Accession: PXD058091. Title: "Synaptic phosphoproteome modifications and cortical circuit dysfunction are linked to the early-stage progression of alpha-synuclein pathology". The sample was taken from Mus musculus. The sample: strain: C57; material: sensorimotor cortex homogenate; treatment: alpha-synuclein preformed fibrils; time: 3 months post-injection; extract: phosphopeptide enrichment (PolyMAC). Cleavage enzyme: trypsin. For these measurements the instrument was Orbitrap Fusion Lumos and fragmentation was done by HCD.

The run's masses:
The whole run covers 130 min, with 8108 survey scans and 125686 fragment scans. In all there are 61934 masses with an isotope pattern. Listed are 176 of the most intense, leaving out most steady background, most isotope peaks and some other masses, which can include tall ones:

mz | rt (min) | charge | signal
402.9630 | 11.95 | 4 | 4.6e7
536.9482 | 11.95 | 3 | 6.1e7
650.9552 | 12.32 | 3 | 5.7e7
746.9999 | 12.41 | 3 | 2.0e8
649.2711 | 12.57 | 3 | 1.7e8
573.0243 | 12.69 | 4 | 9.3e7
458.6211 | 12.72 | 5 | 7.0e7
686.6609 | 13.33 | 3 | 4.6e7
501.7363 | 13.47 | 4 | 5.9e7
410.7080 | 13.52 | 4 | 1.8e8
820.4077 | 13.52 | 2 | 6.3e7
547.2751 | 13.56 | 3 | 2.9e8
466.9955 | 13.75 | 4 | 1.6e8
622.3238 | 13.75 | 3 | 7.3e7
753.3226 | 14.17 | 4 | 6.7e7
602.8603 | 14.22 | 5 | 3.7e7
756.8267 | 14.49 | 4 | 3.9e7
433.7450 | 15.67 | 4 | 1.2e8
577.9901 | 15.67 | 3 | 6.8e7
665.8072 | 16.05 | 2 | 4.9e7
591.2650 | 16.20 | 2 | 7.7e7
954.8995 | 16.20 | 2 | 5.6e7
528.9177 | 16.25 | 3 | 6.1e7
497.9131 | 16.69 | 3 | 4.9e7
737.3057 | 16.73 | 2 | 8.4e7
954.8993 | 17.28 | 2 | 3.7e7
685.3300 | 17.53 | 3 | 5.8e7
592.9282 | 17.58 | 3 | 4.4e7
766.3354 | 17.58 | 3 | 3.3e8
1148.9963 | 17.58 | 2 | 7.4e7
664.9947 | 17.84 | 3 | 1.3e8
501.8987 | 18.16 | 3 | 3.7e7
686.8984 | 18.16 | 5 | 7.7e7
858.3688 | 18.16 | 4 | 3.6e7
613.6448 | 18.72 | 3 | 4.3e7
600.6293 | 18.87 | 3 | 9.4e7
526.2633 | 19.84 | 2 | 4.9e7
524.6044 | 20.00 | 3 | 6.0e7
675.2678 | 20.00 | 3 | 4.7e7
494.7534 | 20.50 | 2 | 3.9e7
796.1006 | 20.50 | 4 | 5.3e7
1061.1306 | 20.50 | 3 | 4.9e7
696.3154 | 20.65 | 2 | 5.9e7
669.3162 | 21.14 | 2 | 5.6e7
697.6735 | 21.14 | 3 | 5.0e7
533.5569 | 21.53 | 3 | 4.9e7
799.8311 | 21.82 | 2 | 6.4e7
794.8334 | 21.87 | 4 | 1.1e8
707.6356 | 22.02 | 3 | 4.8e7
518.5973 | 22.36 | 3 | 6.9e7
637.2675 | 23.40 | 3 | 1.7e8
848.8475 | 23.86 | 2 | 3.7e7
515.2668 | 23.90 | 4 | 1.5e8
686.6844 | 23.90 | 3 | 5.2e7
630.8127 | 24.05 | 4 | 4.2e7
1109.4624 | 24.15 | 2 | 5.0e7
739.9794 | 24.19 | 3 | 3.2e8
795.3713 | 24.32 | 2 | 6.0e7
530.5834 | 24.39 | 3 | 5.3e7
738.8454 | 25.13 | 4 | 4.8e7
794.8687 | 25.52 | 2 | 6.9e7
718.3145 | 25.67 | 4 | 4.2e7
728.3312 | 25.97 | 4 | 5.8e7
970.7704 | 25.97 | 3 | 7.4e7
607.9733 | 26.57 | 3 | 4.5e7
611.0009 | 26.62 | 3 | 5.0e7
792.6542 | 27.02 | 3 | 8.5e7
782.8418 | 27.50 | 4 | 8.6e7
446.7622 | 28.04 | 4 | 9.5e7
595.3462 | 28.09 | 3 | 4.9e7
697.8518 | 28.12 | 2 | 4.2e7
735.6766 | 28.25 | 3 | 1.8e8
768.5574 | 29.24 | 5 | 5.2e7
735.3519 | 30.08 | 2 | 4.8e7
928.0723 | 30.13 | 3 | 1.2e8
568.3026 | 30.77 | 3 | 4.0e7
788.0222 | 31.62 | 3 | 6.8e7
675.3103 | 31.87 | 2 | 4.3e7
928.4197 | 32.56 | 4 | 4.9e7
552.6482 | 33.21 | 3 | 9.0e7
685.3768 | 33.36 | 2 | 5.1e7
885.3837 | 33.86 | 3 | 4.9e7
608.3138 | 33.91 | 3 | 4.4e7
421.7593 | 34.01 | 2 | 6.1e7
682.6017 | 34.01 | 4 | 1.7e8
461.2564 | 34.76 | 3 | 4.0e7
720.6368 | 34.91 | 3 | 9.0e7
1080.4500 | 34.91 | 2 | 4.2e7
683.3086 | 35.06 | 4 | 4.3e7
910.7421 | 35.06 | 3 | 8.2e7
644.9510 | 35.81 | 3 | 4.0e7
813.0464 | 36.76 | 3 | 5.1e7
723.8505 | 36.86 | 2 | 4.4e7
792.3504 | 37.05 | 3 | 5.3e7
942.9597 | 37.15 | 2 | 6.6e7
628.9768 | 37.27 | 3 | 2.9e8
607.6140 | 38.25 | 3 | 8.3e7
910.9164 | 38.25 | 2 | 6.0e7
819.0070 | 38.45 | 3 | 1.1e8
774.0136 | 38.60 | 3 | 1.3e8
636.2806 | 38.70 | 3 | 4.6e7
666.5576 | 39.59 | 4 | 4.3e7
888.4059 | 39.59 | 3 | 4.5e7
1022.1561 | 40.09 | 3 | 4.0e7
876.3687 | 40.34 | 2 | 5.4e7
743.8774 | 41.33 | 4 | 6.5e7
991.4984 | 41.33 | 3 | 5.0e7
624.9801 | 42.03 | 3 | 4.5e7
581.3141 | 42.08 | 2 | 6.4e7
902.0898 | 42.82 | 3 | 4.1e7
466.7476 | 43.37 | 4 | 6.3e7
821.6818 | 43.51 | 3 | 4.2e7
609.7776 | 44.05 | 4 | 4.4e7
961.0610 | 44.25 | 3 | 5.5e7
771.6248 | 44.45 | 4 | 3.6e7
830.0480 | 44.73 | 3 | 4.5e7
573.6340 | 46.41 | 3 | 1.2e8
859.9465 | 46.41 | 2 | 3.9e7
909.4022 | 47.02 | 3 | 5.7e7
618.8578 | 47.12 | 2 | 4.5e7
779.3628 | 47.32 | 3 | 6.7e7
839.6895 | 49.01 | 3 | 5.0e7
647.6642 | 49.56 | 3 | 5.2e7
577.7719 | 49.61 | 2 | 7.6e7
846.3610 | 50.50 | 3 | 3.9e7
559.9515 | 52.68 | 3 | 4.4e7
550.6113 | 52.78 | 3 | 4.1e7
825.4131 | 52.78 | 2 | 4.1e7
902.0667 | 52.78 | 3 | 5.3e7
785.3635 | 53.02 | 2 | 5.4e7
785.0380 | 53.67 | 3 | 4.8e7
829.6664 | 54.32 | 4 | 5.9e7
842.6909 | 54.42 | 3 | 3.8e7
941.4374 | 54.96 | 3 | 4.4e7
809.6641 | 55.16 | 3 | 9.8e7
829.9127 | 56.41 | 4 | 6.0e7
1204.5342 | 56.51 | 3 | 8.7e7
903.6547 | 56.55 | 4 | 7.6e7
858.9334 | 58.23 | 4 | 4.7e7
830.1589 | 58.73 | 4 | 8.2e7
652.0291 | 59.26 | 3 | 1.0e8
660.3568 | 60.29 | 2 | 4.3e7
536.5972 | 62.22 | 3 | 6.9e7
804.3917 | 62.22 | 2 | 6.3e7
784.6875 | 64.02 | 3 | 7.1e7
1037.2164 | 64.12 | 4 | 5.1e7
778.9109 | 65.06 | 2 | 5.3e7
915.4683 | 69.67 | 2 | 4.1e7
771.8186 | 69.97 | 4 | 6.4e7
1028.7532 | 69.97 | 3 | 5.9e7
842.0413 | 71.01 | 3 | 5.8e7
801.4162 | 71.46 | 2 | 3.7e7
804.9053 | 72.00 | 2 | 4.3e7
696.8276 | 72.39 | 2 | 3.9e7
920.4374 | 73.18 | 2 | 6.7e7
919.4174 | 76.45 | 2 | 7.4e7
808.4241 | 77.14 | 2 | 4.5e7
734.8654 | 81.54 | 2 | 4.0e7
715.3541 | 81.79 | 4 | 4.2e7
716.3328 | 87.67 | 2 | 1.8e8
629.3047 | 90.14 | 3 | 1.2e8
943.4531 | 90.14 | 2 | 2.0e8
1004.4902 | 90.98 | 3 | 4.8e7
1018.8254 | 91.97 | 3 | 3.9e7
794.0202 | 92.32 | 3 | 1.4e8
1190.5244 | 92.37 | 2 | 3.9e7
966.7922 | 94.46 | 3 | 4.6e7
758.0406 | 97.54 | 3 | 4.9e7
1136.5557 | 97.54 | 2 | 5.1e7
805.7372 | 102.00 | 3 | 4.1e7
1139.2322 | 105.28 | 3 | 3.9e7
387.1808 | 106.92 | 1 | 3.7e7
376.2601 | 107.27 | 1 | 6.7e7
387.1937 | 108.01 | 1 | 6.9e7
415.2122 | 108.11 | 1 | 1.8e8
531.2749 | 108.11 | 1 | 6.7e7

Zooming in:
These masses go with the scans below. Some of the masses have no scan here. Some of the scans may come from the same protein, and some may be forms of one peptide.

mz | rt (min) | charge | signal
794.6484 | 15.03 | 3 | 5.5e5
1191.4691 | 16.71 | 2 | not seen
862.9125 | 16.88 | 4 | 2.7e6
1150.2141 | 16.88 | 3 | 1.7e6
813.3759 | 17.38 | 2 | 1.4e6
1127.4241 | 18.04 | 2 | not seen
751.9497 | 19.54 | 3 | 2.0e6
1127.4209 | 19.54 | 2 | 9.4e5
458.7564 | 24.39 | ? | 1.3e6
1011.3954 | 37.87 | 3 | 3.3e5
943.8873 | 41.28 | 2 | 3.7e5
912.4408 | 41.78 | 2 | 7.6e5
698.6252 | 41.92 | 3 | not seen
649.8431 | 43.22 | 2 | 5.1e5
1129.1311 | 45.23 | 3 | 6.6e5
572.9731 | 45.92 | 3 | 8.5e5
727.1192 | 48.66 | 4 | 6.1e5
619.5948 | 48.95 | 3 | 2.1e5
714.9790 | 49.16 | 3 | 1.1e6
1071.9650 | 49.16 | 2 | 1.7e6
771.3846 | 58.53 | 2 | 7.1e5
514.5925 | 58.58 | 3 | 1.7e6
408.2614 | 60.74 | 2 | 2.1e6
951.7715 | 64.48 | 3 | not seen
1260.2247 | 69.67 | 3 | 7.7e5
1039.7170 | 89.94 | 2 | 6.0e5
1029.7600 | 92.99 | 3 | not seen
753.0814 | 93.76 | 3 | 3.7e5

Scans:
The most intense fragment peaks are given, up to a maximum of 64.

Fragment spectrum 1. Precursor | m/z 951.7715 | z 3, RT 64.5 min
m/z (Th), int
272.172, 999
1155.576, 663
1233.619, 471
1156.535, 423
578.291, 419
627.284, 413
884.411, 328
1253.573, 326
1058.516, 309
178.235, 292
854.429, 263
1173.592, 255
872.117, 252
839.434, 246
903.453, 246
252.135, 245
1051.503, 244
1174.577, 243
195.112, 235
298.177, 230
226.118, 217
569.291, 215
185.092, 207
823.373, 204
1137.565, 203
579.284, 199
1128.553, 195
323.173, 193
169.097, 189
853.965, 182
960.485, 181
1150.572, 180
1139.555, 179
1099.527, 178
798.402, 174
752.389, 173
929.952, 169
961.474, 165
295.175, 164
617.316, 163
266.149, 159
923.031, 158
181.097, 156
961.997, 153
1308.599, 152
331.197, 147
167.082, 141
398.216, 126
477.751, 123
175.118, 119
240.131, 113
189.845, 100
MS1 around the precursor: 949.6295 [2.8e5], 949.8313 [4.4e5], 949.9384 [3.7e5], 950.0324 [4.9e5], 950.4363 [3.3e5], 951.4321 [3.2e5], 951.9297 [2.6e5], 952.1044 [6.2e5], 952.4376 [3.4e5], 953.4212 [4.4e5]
Best hit: SPLLSASHSGNVT(+79.97)PTAPPYLQESS(+79.97)PR
Chance of being right: 60%
Alternatives: SPLLSASHSGNVT(+79.97)PTAPPYLQES(+79.97)SPR (confidence 10%); SPLLS(+79.97)ASHSGNVTPTAPPYLQESS(+79.97)PR (confidence 5%); anything else (confidence 25%)
Positional isomers that this scan does not fully resolve.
What each peak is, assuming the first: y2 at 272.172, y10-H3PO4 at 1155.576, b13-H3PO4 at 1233.619, y10-H3PO4 2+ at 578.291, y10 2+ at 627.284, y10 at 1253.573, y9-H3PO4 at 1058.516, b11 at 1051.503, internal-PP at 195.112, b3 at 298.177, b2 at 185.092, internal-AP at 169.097, b12 at 1150.572, y7-H3PO4 at 798.402, y8-H3PO4 at 961.474, b13-H3PO4 2+ at 617.316, internal-APP at 266.149, b2-H2O at 167.082, y1 at 175.118

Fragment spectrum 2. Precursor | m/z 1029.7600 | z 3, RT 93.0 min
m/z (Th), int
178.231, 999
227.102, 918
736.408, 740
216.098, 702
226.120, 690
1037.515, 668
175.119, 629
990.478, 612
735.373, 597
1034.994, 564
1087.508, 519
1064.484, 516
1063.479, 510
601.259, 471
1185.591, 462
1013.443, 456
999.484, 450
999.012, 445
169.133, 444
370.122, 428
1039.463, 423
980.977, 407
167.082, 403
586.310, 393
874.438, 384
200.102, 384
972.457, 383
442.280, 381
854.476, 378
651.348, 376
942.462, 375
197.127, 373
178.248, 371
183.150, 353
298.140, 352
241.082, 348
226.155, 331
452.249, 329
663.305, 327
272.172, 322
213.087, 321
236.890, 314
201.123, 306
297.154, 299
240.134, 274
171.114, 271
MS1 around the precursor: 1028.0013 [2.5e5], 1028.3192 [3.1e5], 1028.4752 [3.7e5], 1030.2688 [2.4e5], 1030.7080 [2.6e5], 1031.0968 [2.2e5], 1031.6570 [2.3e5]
Best hit: none found

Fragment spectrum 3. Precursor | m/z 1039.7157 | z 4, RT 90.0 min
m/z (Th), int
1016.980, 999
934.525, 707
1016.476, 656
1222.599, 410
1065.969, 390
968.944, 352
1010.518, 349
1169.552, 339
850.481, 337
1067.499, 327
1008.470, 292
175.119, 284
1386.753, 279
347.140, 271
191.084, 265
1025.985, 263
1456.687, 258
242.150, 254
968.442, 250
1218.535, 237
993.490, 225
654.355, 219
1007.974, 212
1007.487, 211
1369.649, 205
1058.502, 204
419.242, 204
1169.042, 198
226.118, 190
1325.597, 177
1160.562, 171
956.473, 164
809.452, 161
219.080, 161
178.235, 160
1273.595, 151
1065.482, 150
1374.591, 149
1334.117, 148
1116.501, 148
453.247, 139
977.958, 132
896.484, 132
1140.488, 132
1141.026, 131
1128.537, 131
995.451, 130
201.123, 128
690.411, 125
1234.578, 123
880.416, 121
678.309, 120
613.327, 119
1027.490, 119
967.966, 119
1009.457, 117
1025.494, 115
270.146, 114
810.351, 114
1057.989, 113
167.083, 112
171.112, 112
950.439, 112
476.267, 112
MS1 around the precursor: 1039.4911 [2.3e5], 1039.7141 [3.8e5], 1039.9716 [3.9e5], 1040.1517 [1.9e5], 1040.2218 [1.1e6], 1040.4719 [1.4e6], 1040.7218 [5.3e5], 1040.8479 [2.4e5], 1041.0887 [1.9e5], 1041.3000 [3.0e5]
Best hit: SMQFDDSIGVLQANSQGFTPPGMDRSS(+79.97)PDNSPVHGMLR
Chance of being right: 70%
Alternatives: SMQFDDSIGVLQANSQGFTPPGMDRS(+79.97)SPDNSPVHGMLR (confidence 15%); anything else (confidence 15%)
Positional isomers that this scan does not fully resolve.
What each peak is, assuming the first: y19-H3PO4 2+ 13C at 1016.980, y19-H3PO4 2+ at 1016.476, y11 at 1222.599, y9 at 1010.518, y22-H3PO4 2+ 13C at 1169.552, y1 at 175.119, b3 at 347.140, a2 at 191.084, y9-NH3 at 993.490, y3 at 419.242, y22-H3PO4 2+ at 1169.042, y24 2+ at 1325.597, y7 at 809.452, b2 at 219.080, y19 2+ at 1065.482, y8 at 896.484, y18 3+ at 678.309, y5 at 613.327, y18-H3PO4 2+ at 967.966, y4 at 476.267

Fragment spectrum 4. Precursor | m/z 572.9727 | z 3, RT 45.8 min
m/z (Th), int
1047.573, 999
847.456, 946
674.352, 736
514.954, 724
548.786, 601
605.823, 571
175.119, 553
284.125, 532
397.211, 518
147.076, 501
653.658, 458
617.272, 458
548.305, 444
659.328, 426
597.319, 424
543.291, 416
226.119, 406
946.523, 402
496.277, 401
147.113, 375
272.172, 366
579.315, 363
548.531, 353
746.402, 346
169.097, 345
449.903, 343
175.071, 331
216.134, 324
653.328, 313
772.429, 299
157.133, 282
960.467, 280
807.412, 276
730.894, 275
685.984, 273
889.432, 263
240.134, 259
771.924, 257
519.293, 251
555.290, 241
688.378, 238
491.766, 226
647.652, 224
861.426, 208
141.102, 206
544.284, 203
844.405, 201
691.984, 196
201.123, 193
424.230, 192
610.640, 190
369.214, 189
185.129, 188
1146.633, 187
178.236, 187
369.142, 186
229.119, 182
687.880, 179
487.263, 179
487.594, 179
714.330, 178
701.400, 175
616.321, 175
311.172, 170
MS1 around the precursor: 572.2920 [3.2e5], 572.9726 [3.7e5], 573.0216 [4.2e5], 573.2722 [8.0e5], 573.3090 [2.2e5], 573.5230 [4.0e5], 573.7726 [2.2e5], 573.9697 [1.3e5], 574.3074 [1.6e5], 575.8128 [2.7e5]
Best hit: SSPADLVTVTDQKVEK
Chance of being right: 99%
Alternatives: nothing close
What each peak is: y9 at 1047.573, y7 at 847.456, y14 3+ at 514.954, internal-PAD at 284.125, internal-PADL at 397.211, a2 at 147.076, y8 at 946.523, internal-PADLV at 496.277, y1 at 147.113, y6 at 746.402, b2 at 175.071, y14 2+ 13C at 772.429, y14 2+ at 771.924, y12 2+ 13C at 688.378, y7 2+ at 424.230, y10 at 1146.633, y12 2+ at 687.880

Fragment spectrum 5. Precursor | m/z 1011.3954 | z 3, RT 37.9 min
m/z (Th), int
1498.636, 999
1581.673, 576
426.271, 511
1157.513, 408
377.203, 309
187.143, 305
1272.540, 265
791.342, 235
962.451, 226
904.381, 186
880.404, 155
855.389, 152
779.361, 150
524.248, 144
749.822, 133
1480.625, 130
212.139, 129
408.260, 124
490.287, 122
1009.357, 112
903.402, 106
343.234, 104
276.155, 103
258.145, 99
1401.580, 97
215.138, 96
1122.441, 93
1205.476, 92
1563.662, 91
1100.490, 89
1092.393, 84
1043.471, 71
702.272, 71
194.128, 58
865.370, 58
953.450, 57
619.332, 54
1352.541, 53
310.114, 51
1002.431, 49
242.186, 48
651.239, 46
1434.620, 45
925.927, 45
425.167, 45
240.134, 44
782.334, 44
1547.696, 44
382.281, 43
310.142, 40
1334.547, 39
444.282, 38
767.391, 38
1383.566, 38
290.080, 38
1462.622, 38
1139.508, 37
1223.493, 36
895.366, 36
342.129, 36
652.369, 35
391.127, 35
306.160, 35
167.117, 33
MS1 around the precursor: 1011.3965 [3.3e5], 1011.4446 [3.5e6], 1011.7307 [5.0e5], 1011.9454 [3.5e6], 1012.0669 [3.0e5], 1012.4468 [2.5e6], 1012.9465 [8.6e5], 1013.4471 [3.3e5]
Best hit: DLGS(+79.97)AAASGESAGGGDGGSDTAEEPGEAQDMR
Chance of being right: 45%
Alternatives: GSYGGFDDYGGYNNYGYGNDGFDDRMR (confidence 15%); DLGSAAAS(+79.97)GESAGGGDGGSDTAEEPGEAQDMR (confidence 5%); anything else (confidence 35%)
What each peak is, assuming the first: y8 at 903.402, a3 at 258.145, y2 at 306.160

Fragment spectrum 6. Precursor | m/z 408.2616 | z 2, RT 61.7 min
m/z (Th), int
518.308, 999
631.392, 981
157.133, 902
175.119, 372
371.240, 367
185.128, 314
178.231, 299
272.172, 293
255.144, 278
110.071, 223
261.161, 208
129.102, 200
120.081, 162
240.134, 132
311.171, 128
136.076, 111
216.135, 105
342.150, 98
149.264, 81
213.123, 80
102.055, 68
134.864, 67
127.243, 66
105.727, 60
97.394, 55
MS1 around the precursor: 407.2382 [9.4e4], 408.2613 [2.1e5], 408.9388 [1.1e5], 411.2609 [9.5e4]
Best hit: ALLFVPR
Chance of being right: 85%
Alternatives: anything else (confidence 15%)
What each peak is: y4 at 518.308, y5 at 631.392, a2 at 157.133, y1 at 175.119, y3 at 371.240, b2 at 185.128, y2 at 272.172, y2-NH3 at 255.144, internal-LF at 261.161, immonium F at 120.081

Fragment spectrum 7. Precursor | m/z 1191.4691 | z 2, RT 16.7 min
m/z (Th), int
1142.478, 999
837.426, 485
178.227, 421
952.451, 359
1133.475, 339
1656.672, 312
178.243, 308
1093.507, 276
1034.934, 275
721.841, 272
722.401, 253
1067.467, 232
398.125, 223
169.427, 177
Best hit: KS(+79.97)LDSDESEDEDDDYQQKR
Chance of being right: 50%
Alternatives: KSLDS(+79.97)DESEDEDDDYQQKR (confidence 35%); anything else (confidence 15%)
Positional isomers that this scan does not fully resolve.
What each peak is, assuming the first: precursor-H3PO4 2+ at 1142.478, y6 at 837.426, y7 at 952.451, y13 at 1656.672, y17-H2O 2+ at 1034.934, y5 at 722.401, y8 at 1067.467

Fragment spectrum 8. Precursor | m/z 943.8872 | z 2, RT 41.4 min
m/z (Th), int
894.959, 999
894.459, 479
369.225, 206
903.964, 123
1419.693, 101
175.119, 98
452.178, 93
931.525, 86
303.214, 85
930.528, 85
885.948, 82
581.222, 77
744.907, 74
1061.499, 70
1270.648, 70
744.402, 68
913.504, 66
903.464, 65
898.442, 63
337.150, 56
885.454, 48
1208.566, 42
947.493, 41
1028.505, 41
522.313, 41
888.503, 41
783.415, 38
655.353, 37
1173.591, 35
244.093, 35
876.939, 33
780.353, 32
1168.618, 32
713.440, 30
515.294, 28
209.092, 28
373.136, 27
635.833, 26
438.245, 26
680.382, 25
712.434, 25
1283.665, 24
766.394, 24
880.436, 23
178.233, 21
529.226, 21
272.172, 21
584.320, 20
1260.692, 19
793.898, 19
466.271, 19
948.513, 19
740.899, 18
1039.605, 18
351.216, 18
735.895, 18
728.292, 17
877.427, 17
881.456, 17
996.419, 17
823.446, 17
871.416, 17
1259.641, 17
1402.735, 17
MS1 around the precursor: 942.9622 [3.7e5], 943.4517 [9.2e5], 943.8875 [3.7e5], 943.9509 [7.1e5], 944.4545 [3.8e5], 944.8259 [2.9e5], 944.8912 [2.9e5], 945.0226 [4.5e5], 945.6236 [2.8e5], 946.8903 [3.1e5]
Best hit: (-17.03)-QPQDEFYDQAS(+79.97)PDKR
Chance of being right: 99%
Alternatives: nothing close
What each peak is: y1 at 175.119, b4 at 452.178, y2 at 303.214, b5 at 581.222, y9-H3PO4 at 1061.499, y8-H3PO4 at 898.442, b3 at 337.150, y10-H3PO4 at 1208.566, y7-H3PO4 at 783.415, y6-H3PO4 at 655.353, y4 at 515.294, b2 at 209.092, y5-H3PO4 at 584.320, b6 at 728.292, y8 at 996.419

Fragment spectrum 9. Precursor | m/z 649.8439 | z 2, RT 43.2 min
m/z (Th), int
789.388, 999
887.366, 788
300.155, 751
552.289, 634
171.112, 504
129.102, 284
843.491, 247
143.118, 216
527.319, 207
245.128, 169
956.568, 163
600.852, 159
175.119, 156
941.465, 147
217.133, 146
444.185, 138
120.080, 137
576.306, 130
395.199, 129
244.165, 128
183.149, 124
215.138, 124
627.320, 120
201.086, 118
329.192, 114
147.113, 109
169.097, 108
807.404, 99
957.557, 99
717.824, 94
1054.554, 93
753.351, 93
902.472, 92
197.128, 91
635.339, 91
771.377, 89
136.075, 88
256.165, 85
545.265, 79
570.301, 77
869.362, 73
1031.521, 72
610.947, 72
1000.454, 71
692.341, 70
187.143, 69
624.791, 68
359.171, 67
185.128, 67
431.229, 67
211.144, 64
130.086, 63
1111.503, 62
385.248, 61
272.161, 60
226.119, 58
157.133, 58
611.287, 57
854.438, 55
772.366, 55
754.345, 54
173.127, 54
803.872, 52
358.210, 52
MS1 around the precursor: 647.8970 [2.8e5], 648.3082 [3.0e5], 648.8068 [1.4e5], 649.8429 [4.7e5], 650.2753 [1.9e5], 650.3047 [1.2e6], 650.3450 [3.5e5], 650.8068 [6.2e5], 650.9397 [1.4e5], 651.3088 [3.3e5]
Best hit: FPISTTKIS(+79.97)PK
Chance of being right: 70%
Alternatives: FPISTT(+79.97)KISPK (confidence 15%); FPIST(+79.97)TKISPK (confidence 10%)
Positional isomers that this scan does not fully resolve.
What each peak is, assuming the first: y1-H2O at 129.102, y8-H3PO4 at 843.491, y10-H3PO4 2+ at 527.319, b2 at 245.128, y9-H3PO4 at 956.568, precursor-H3PO4 2+ at 600.852, y8 at 941.465, a2 at 217.133, immonium F at 120.080, y10 2+ at 576.306, y2 at 244.165, y1 at 147.113, y9 at 1054.554, y1-NH3 at 130.086, y7 at 854.438, b3 at 358.210

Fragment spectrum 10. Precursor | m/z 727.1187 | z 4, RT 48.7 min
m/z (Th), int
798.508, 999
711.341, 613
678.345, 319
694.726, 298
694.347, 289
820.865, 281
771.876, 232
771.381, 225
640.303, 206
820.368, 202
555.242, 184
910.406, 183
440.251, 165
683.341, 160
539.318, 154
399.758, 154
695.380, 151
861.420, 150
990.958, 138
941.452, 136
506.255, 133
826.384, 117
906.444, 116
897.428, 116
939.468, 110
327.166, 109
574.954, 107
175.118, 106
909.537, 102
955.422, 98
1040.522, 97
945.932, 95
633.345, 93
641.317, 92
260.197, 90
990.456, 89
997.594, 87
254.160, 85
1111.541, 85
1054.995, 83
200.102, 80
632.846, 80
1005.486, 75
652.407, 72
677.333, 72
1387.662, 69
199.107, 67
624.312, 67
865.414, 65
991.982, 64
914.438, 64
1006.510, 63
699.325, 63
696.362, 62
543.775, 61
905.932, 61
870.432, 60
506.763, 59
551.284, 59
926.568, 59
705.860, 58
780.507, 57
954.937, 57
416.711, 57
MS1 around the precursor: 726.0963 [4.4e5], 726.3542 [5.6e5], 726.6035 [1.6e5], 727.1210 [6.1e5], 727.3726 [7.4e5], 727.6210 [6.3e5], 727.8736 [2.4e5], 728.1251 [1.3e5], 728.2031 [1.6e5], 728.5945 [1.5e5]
Best hit: RPEAEGAPGPERAS(+79.97)PGPTAAQPTQLVLK
Chance of being right: 90%
Alternatives: nothing close
What each peak is: y7 at 798.508, b7 at 711.341, b14-H3PO4 2+ at 694.347, b16 2+ 13C at 820.865, b16-H3PO4 2+ at 771.381, b6 at 640.303, b16 2+ at 820.368, internal-PEAEGA at 555.242, b18-H2O 2+ at 910.406, internal-PTQL at 440.251, internal-PTQLV at 539.318, y7 2+ at 399.758, b20 2+ 13C at 990.958, b20-H3PO4 2+ at 941.452, internal-QPT at 327.166, y8-NH3 at 909.537, y20-H2O 2+ at 1040.522, b19-H2O 2+ at 945.932, y2 at 260.197, b20 2+ at 990.456, y9 at 997.594, b2 at 254.160, internal-AQ at 200.102, b21-H3PO4 2+ at 1005.486, internal-PTQLVL at 652.407, b14-H3PO4 at 1387.662, internal-PT at 199.107, b12 2+ at 624.312, b9 at 865.414, b19-H3PO4 2+ at 905.932, b18-H3PO4 2+ at 870.432, y8 at 926.568, y7-H2O at 780.507, b19 2+ at 954.937

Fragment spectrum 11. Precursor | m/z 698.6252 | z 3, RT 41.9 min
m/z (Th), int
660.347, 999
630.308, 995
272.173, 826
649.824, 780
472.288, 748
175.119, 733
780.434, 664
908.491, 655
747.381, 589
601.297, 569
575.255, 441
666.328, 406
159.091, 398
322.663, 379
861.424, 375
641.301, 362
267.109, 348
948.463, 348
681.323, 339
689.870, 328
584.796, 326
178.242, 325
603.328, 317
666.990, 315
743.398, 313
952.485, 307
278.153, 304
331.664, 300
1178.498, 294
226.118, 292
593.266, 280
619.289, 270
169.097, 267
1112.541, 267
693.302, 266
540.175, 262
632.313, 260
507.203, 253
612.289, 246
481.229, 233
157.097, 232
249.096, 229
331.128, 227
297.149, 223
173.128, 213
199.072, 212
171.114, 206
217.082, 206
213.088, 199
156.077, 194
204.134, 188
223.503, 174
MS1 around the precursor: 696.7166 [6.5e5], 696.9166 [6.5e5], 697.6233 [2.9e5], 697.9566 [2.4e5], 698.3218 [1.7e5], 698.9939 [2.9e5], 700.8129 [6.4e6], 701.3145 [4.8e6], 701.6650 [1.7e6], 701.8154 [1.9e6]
Best hit: EHSGLS(+79.97)PQDDSNSGMSIPR
Chance of being right: 75%
Alternatives: EHS(+79.97)GLSPQDDSNSGMSIPR (confidence 20%)
Positional isomers that this scan does not fully resolve.
What each peak is, assuming the first: y6 at 660.347, y2 at 272.173, y4 at 472.288, y1 at 175.119, y7 at 747.381, y8 at 861.424, b2 at 267.109, y9 at 948.463, y5 at 603.328, y11 at 1178.498, b6-H3PO4 at 593.266, y13-H2O 2+ at 693.302, b2-H2O at 249.096

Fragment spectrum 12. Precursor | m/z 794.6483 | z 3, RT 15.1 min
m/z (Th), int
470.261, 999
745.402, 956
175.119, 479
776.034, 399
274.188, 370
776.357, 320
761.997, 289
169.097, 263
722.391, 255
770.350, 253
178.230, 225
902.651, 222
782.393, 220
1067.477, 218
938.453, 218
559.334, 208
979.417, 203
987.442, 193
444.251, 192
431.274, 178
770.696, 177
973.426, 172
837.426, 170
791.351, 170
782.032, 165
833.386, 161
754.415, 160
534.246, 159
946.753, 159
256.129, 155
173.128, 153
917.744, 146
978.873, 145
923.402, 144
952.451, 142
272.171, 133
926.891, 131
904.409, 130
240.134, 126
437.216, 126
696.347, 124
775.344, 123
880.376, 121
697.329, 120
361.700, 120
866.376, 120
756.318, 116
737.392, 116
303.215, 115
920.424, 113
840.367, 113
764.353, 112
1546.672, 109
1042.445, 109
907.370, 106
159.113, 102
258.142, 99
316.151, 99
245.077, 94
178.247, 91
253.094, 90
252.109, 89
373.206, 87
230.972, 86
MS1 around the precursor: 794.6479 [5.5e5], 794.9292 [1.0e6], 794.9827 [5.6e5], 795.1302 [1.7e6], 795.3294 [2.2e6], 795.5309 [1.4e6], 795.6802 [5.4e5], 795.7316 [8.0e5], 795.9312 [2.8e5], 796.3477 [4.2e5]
Best hit: KSLDSDES(+79.97)EDEDDDYQQKR
Chance of being right: 80%
Alternatives: KSLDS(+79.97)DESEDEDDDYQQKR (confidence 15%)
Positional isomers that this scan does not fully resolve.
What each peak is, assuming the first: y1 at 175.119, precursor-H3PO4 3+ at 761.997, y5 at 722.391, y8 at 1067.477, y4 at 559.334, b4 at 444.251, y3 at 431.274, b9-H3PO4 at 973.426, y6 at 837.426, y8 2+ at 534.246, y7 at 952.451, b7 at 775.344, y5 2+ at 361.700, y2 at 303.215, internal-SLD at 316.151

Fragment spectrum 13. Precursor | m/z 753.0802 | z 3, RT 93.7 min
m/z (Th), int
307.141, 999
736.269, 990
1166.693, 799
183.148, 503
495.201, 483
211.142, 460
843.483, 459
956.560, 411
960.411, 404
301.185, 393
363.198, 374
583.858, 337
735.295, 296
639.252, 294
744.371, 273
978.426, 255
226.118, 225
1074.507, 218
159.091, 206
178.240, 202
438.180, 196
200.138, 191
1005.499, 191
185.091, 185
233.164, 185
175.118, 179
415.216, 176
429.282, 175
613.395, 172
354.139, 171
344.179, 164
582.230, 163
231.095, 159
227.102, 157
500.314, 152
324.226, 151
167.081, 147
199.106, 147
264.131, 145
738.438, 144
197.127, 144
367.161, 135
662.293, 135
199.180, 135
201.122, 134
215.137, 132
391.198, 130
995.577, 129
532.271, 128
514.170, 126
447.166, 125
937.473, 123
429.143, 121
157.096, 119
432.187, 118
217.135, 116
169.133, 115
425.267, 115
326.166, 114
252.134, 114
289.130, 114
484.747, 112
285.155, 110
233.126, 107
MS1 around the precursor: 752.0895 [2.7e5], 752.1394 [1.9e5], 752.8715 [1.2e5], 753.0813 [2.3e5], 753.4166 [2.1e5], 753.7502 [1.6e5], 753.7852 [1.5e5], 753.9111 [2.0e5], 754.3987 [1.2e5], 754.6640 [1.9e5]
Best hit: QPSIT(+79.97)TGVNIPIITELAKPGK
Chance of being right: 40%
Alternatives: QPS(+79.97)ITTGVNIPIITELAKPGK (confidence 35%); QPSITT(+79.97)GVNIPIITELAKPGK (confidence 15%)
Positional isomers that this scan does not fully resolve.
What each peak is, assuming the first: y11 at 1166.693, y8 at 843.483, y9 at 956.560, b9-H2O at 960.411, y3 at 301.185, y11 2+ at 583.858, b9 at 978.426, b2 at 226.118, b10-NH3 at 1074.507, internal-TELA at 415.216, y4 at 429.282, y6 at 613.395, internal-ITE at 344.179, y5 at 500.314, internal-IPI at 324.226, y14-NH3 2+ at 738.438, internal-ITE-H2O at 326.166, a3 at 285.155

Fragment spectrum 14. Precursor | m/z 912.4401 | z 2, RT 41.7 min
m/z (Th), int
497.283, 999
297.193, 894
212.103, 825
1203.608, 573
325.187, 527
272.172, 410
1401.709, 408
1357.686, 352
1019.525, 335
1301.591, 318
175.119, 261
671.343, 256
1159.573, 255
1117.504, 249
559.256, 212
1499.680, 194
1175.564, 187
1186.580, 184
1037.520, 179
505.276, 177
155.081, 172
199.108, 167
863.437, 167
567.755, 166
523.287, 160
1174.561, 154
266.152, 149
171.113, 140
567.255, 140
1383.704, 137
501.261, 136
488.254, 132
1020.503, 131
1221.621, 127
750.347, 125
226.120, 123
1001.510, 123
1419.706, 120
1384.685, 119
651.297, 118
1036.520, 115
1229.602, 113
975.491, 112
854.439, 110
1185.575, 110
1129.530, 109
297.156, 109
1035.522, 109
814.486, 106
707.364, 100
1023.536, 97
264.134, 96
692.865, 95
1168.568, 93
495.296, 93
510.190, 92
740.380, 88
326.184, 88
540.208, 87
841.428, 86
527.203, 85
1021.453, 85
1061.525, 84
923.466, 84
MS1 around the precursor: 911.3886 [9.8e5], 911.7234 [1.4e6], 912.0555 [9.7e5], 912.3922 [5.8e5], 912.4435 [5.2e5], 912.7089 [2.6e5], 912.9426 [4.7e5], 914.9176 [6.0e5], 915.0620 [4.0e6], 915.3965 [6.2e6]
Best hit: PGGLPTPSPGPTTS(+79.97)PGPAR
Chance of being right: 75%
Alternatives: PGGLPTPSPGPT(+79.97)TSPGPAR (confidence 10%); PGGLPTPSPGPTT(+79.97)SPGPAR (confidence 5%)
Positional isomers that this scan does not fully resolve.
What each peak is, assuming the first: y5 at 497.283, a4 at 297.193, b3 at 212.103, y13-H3PO4 at 1203.608, b4 at 325.187, y15-H3PO4 at 1401.709, y11-H3PO4 at 1019.525, y13 at 1301.591, y1 at 175.119, y11 at 1117.504, y11 2+ at 559.256, y15 at 1499.680, b6-H2O at 505.276, b2 at 155.081, internal-PT at 199.108, b6 at 523.287, internal-GL at 171.113, y15 2+ at 750.347, internal-GPA at 226.120, y13 2+ at 651.297, a6 at 495.296, y3-NH3 at 326.184

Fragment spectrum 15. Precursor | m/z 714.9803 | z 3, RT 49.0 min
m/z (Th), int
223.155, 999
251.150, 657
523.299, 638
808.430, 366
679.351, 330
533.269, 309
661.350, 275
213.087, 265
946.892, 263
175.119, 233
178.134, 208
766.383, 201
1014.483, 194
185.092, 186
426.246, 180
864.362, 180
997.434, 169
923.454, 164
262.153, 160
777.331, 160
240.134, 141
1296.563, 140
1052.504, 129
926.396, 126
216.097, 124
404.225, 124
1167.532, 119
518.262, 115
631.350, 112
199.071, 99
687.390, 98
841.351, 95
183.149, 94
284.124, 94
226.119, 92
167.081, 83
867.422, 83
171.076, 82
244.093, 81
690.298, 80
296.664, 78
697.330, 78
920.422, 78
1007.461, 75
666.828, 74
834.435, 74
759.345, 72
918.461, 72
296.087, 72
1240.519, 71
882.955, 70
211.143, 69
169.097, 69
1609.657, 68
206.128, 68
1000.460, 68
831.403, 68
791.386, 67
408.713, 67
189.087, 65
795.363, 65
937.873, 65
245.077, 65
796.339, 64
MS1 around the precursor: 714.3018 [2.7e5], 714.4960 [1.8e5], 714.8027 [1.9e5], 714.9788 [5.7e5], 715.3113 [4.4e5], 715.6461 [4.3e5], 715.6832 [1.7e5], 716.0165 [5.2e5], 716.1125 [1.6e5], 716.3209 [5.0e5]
Best hit: LPSYGLC(+57.02)ESGNTSSS(+79.97)PPGPR
Chance of being right: 99%
Alternatives: nothing close
What each peak is: y5 at 523.299, y7-H3PO4 at 679.351, y1 at 175.119, y8-H3PO4 at 766.383, y4 at 426.246, y8 at 864.362, y5 2+ at 262.153, y7 at 777.331, b5 at 518.262, b6 at 631.350, a2 at 183.149, y6 at 690.298, y6-H3PO4 2+ at 296.664, b8 at 920.422, b9 at 1007.461, b2 at 211.143

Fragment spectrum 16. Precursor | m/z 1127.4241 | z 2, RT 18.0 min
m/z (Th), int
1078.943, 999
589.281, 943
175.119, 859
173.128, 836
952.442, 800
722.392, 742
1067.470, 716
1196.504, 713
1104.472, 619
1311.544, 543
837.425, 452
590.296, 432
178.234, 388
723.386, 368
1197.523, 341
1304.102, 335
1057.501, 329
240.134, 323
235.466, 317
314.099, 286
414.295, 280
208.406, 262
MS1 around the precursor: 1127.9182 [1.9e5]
Best hit: S(+79.97)LDSDESEDEDDDYQQKR
Chance of being right: 50%
Alternatives: SLDS(+79.97)DESEDEDDDYQQKR (confidence 25%); SLDSDES(+79.97)EDEDDDYQQKR (confidence 10%)
Positional isomers that this scan does not fully resolve.
What each peak is, assuming the first: y1 at 175.119, y7 at 952.442, y5 at 722.392, y8 at 1067.470, y9 at 1196.504, y10 at 1311.544, y6 at 837.425

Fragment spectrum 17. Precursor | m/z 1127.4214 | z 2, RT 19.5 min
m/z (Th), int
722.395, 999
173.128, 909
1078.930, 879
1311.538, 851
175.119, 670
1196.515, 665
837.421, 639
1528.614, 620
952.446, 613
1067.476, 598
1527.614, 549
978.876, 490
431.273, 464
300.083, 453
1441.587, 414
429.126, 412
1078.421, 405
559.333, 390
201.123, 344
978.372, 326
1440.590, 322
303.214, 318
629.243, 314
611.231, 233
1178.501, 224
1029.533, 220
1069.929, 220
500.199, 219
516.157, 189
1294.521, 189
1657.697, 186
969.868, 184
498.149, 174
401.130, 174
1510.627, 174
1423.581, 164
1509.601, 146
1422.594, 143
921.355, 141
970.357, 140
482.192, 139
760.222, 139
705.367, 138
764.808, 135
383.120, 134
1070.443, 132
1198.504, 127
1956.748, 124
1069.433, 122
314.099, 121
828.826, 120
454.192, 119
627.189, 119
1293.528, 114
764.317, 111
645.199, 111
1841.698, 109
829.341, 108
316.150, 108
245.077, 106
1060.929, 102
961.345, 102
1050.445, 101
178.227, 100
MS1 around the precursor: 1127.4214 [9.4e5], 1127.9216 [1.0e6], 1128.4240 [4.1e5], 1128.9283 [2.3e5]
Best hit: SLDS(+79.97)DESEDEDDDYQQKR
Chance of being right: 99%
Alternatives: nothing close
What each peak is: y5 at 722.395, a2 at 173.128, precursor-H3PO4 2+ 13C at 1078.930, y10 at 1311.538, y1 at 175.119, y9 at 1196.515, y6 at 837.421, y12 13C at 1528.614, y7 at 952.446, y8 at 1067.476, y12 at 1527.614, y16-H3PO4 2+ 13C at 978.876, y3 at 431.273, y11 13C at 1441.587, precursor-H3PO4 2+ at 1078.421, y4 at 559.333, b2 at 201.123, y16-H3PO4 2+ at 978.372, y11 at 1440.590, y2 at 303.214, b6-H3PO4 at 629.243, y9-H2O at 1178.501, b5-H3PO4 at 500.199, y10-NH3 at 1294.521, y12-H2O at 1509.601, y5-NH3 at 705.367, y13 2+ at 828.826, y10-H2O at 1293.528, y12 2+ at 764.317, b3 at 316.150, internal-DE at 245.077, y8-NH3 at 1050.445

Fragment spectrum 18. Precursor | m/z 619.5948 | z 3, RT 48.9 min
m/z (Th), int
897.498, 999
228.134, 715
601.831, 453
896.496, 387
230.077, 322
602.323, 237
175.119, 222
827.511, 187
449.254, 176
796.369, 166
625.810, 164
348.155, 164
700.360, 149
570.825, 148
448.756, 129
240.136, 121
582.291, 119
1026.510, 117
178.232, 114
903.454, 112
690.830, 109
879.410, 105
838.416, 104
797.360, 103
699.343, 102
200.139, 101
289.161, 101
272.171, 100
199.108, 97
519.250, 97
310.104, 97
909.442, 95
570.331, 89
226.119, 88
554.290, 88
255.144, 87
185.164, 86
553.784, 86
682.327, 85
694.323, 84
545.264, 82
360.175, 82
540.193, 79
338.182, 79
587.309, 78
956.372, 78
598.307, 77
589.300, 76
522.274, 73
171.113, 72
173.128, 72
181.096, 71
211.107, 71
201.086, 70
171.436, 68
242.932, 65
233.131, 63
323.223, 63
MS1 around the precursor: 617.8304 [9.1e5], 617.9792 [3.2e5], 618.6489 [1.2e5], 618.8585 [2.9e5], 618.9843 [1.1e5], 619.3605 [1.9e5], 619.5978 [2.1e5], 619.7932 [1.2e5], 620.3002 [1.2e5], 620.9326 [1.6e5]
Best hit: DNMFSGS(+79.97)KINYTENR with an M+1 precursor
Chance of being right: 95%
Alternatives: nothing close
What each peak is: b2 at 230.077, y1 at 175.119, y6 at 796.369, y11-H3PO4 2+ at 625.810, y10-H3PO4 2+ at 582.291, y12-H3PO4 2+ at 699.343, y2 at 289.161, y4 at 519.250, y7 at 909.442, y9-H3PO4 2+ 13C at 554.290, y9-H3PO4 2+ at 553.784

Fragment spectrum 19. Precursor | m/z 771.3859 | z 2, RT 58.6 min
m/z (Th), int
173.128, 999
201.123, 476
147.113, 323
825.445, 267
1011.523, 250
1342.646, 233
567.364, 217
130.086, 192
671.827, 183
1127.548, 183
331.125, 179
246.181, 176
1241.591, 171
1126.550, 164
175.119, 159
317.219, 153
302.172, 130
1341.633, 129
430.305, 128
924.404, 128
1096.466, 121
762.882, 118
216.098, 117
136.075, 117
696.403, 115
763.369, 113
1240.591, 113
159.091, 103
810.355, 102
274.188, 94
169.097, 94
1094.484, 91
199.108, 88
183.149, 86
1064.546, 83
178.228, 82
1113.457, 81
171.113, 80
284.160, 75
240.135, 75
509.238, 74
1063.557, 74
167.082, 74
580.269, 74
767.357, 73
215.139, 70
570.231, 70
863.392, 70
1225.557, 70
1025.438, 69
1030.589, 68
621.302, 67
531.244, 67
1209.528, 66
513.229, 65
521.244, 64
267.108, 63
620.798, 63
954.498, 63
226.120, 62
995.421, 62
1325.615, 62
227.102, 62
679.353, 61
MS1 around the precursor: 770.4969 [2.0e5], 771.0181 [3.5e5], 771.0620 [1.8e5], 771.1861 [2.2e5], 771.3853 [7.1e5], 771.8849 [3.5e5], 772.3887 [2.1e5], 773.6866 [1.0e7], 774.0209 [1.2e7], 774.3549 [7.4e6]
Best hit: SLTNDWEEHLAVK
Chance of being right: 99%
Alternatives: nothing close
What each peak is: a2 at 173.128, b2 at 201.123, y1 at 147.113, y7 at 825.445, y8 at 1011.523, y5 at 567.364, y1-NH3 at 130.086, y9 13C at 1127.548, internal-TND at 331.125, y2 at 246.181, y10 13C at 1241.591, y9 at 1126.550, y3 at 317.219, b3 at 302.172, y11 at 1341.633, y4 at 430.305, precursor-NH3 2+ at 762.882, internal-TN at 216.098, y6 at 696.403, y10 at 1240.591, immonium W at 159.091, internal-AV at 171.113, b3-H2O at 284.160, internal-EEHL at 509.238, internal-LT at 215.139, b10 at 1225.557, y10 2+ 13C at 621.302, b5 at 531.244, b5-H2O at 513.229, internal-EH at 267.108, y10 2+ at 620.798

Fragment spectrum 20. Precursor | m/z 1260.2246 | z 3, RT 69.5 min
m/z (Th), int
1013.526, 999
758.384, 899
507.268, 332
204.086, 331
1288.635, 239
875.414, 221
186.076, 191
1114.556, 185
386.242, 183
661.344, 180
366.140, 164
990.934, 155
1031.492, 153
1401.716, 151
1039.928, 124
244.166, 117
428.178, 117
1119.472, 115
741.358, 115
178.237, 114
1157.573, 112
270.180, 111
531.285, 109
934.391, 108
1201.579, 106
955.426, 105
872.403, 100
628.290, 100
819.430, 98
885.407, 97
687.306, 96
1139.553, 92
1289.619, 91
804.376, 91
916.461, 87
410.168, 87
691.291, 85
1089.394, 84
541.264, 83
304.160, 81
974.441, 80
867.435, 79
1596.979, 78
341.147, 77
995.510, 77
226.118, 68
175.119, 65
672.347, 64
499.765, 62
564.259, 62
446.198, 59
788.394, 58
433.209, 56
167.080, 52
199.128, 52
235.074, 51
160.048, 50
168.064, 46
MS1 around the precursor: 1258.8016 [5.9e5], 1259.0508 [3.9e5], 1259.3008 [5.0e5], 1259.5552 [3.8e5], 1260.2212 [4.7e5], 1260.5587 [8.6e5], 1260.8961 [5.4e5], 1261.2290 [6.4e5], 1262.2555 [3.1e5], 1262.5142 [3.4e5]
Best hit: no peptide assigned

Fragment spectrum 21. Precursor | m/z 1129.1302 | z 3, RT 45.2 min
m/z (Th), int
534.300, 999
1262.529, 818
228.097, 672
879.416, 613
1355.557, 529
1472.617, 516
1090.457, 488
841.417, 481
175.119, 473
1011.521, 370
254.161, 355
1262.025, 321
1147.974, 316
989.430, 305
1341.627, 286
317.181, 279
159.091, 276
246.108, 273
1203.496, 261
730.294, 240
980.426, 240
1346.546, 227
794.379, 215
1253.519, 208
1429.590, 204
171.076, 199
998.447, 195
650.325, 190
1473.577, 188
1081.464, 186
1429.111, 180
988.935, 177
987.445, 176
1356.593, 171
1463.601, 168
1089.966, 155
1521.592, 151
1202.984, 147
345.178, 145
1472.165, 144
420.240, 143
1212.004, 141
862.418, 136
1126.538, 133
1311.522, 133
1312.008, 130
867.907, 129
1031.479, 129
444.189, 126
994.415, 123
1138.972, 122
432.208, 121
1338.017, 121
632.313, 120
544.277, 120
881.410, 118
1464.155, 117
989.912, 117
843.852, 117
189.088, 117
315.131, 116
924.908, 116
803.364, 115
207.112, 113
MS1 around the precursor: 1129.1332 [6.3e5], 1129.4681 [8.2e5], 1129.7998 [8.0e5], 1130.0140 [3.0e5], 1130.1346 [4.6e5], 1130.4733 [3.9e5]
Best hit: STGVSFWTQDSDENEQERQS(+79.97)DTEDGSSKR
Chance of being right: 55%
Alternatives: STGVSFWTQDS(+79.97)DENEQERQSDTEDGSSKR (confidence 30%); anything else (confidence 15%)
Positional isomers that this scan does not fully resolve.
What each peak is, assuming the first: y5 at 534.300, y22-H3PO4 2+ 13C at 1262.529, b3-H2O at 228.097, y8 at 879.416, y1 at 175.119, y22-H3PO4 2+ at 1262.025, y17-H3PO4 2+ 13C at 989.430, a4 at 317.181, immonium W at 159.091, b3 at 246.108, b2-H2O at 171.076, y17-H3PO4 2+ at 988.935, y19-H3PO4 2+ at 1089.966, b4 at 345.178, b5 at 432.208, b2 at 189.088

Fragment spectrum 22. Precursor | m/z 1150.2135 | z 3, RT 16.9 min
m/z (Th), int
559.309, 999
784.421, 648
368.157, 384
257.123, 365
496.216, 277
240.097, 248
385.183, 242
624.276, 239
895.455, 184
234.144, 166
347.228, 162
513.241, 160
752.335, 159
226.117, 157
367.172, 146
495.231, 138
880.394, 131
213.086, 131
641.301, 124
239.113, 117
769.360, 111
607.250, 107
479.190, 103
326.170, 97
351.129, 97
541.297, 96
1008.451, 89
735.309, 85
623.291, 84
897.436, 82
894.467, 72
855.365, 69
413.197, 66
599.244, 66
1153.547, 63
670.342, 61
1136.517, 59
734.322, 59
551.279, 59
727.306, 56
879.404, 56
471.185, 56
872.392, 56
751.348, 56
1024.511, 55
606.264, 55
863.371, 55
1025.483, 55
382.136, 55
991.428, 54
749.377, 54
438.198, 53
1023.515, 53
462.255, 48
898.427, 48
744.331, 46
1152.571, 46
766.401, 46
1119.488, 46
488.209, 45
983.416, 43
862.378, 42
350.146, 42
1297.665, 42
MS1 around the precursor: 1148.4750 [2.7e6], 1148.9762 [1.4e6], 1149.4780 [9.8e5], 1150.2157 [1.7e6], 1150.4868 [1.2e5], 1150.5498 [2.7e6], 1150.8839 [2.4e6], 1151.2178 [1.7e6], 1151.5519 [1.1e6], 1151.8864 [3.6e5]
Best hit: GSASNAQQQQQQQQQQQQQQQQQPQPDLSK
Chance of being right: 90%
Alternatives: nothing close
What each peak is: y5 at 559.309, y7 at 784.421, internal-QQQ at 385.183, y8-NH3 at 895.455, y2 at 234.144, y3 at 347.228, internal-QQQQ at 513.241, internal-PDL at 326.170, y5-H2O at 541.297, y8-H2O at 894.467, b9-NH3 at 855.365, b7-NH3 at 599.244, y6-NH3 at 670.342, internal-PQPDL at 551.279, b8-NH3 at 727.306, b6-NH3 at 471.185, b9 at 872.392, y9-NH3 13C at 1024.511, internal-PQPD at 438.198, y9-NH3 at 1023.515, y4 at 462.255, b8 at 744.331, y7-H2O at 766.401, b6 at 488.209, b10-NH3 at 983.416

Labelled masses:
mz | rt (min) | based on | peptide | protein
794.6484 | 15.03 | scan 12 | KSLDSDES(+79.97)EDEDDDYQQKR (site uncertain) | Pdap1
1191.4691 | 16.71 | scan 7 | KS(+79.97)LDSDESEDEDDDYQQKR (site uncertain) | Pdap1
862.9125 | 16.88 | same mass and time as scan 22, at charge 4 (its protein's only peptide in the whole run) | GSASNAQQQQQQQQQQQQQQQQQPQPDLSK | Nr3c1 (rests on one peptide)
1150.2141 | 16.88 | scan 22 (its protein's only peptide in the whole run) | GSASNAQQQQQQQQQQQQQQQQQPQPDLSK | Nr3c1 (rests on one peptide)
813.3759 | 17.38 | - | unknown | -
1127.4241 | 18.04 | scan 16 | S(+79.97)LDSDESEDEDDDYQQKR (site uncertain) | Pdap1
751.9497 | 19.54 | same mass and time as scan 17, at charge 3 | SLDS(+79.97)DESEDEDDDYQQKR | Pdap1
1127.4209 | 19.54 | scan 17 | SLDS(+79.97)DESEDEDDDYQQKR | Pdap1
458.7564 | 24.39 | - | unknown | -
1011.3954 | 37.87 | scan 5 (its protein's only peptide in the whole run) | DLGS(+79.97)AAASGESAGGGDGGSDTAEEPGEAQDMR (only a guess) | Arhgef17, if the peptide is right (rests on one peptide)
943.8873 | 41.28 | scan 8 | (-17.03)-QPQDEFYDQAS(+79.97)PDKR | Pcdh9
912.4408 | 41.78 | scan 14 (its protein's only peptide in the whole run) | PGGLPTPSPGPTTS(+79.97)PGPAR (site uncertain) | Ttc9b (rests on one peptide)
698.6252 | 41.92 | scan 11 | EHSGLS(+79.97)PQDDSNSGMSIPR (site uncertain) | Ncoa1
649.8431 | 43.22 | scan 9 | FPISTTKIS(+79.97)PK (site uncertain) | Ppp1r12a
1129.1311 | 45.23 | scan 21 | STGVSFWTQDSDENEQERQS(+79.97)DTEDGSSKR (site uncertain) | Ppp1r12a
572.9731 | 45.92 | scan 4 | SSPADLVTVTDQKVEK | Impa1
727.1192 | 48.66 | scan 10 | RPEAEGAPGPERAS(+79.97)PGPTAAQPTQLVLK | Otud7a
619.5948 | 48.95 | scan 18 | DNMFSGS(+79.97)KINYTENR with an M+1 precursor | Gpi
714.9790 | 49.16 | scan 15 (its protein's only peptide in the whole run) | LPSYGLC(+57.02)ESGNTSSS(+79.97)PPGPR | Calcoco1 (rests on one peptide)
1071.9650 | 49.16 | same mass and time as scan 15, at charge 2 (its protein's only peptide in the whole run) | LPSYGLC(+57.02)ESGNTSSS(+79.97)PPGPR | Calcoco1 (rests on one peptide)
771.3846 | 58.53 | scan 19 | SLTNDWEEHLAVK | Hsp90aa1
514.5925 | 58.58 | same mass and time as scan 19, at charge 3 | SLTNDWEEHLAVK | Hsp90aa1
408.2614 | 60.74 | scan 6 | ALLFVPR | Hsp90aa1
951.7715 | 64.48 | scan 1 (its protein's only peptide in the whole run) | SPLLSASHSGNVT(+79.97)PTAPPYLQESS(+79.97)PR (uncertain) | Pip4p2, if the peptide is right (rests on one peptide)
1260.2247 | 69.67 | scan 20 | unknown | -
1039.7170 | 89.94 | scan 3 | SMQFDDSIGVLQANSQGFTPPGMDRSS(+79.97)PDNSPVHGMLR (site uncertain) | Kcnma1
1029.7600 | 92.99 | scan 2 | unknown | -
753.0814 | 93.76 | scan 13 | QPSIT(+79.97)TGVNIPIITELAKPGK (site uncertain) | Kcnma1

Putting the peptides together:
- Scans 3 and 13: 2 peptides of Calcium-activated potassium channel subunit alpha-1 (Kcnma1, Q08460). These scans cover residues 898-956 of its 1209 residues.
- Scans 6 and 19: 2 peptides of Heat shock protein HSP 90-alpha (Hsp90aa1, P07901). These scans cover residues 316-328 and 340-346 of its 733 residues.
- Scans 7, 12, 16 and 17: 2 peptides of 28 kDa heat- and acid-stable phosphoprotein (Pdap1, Q3UHX2). These scans cover residues 56-74 of its 181 residues.
- Scans 9 and 21: 2 peptides of Protein phosphatase 1 regulatory subunit 12A (Ppp1r12a, Q9DBR7). These scans cover residues 414-424 and 851-879 of its 1029 residues.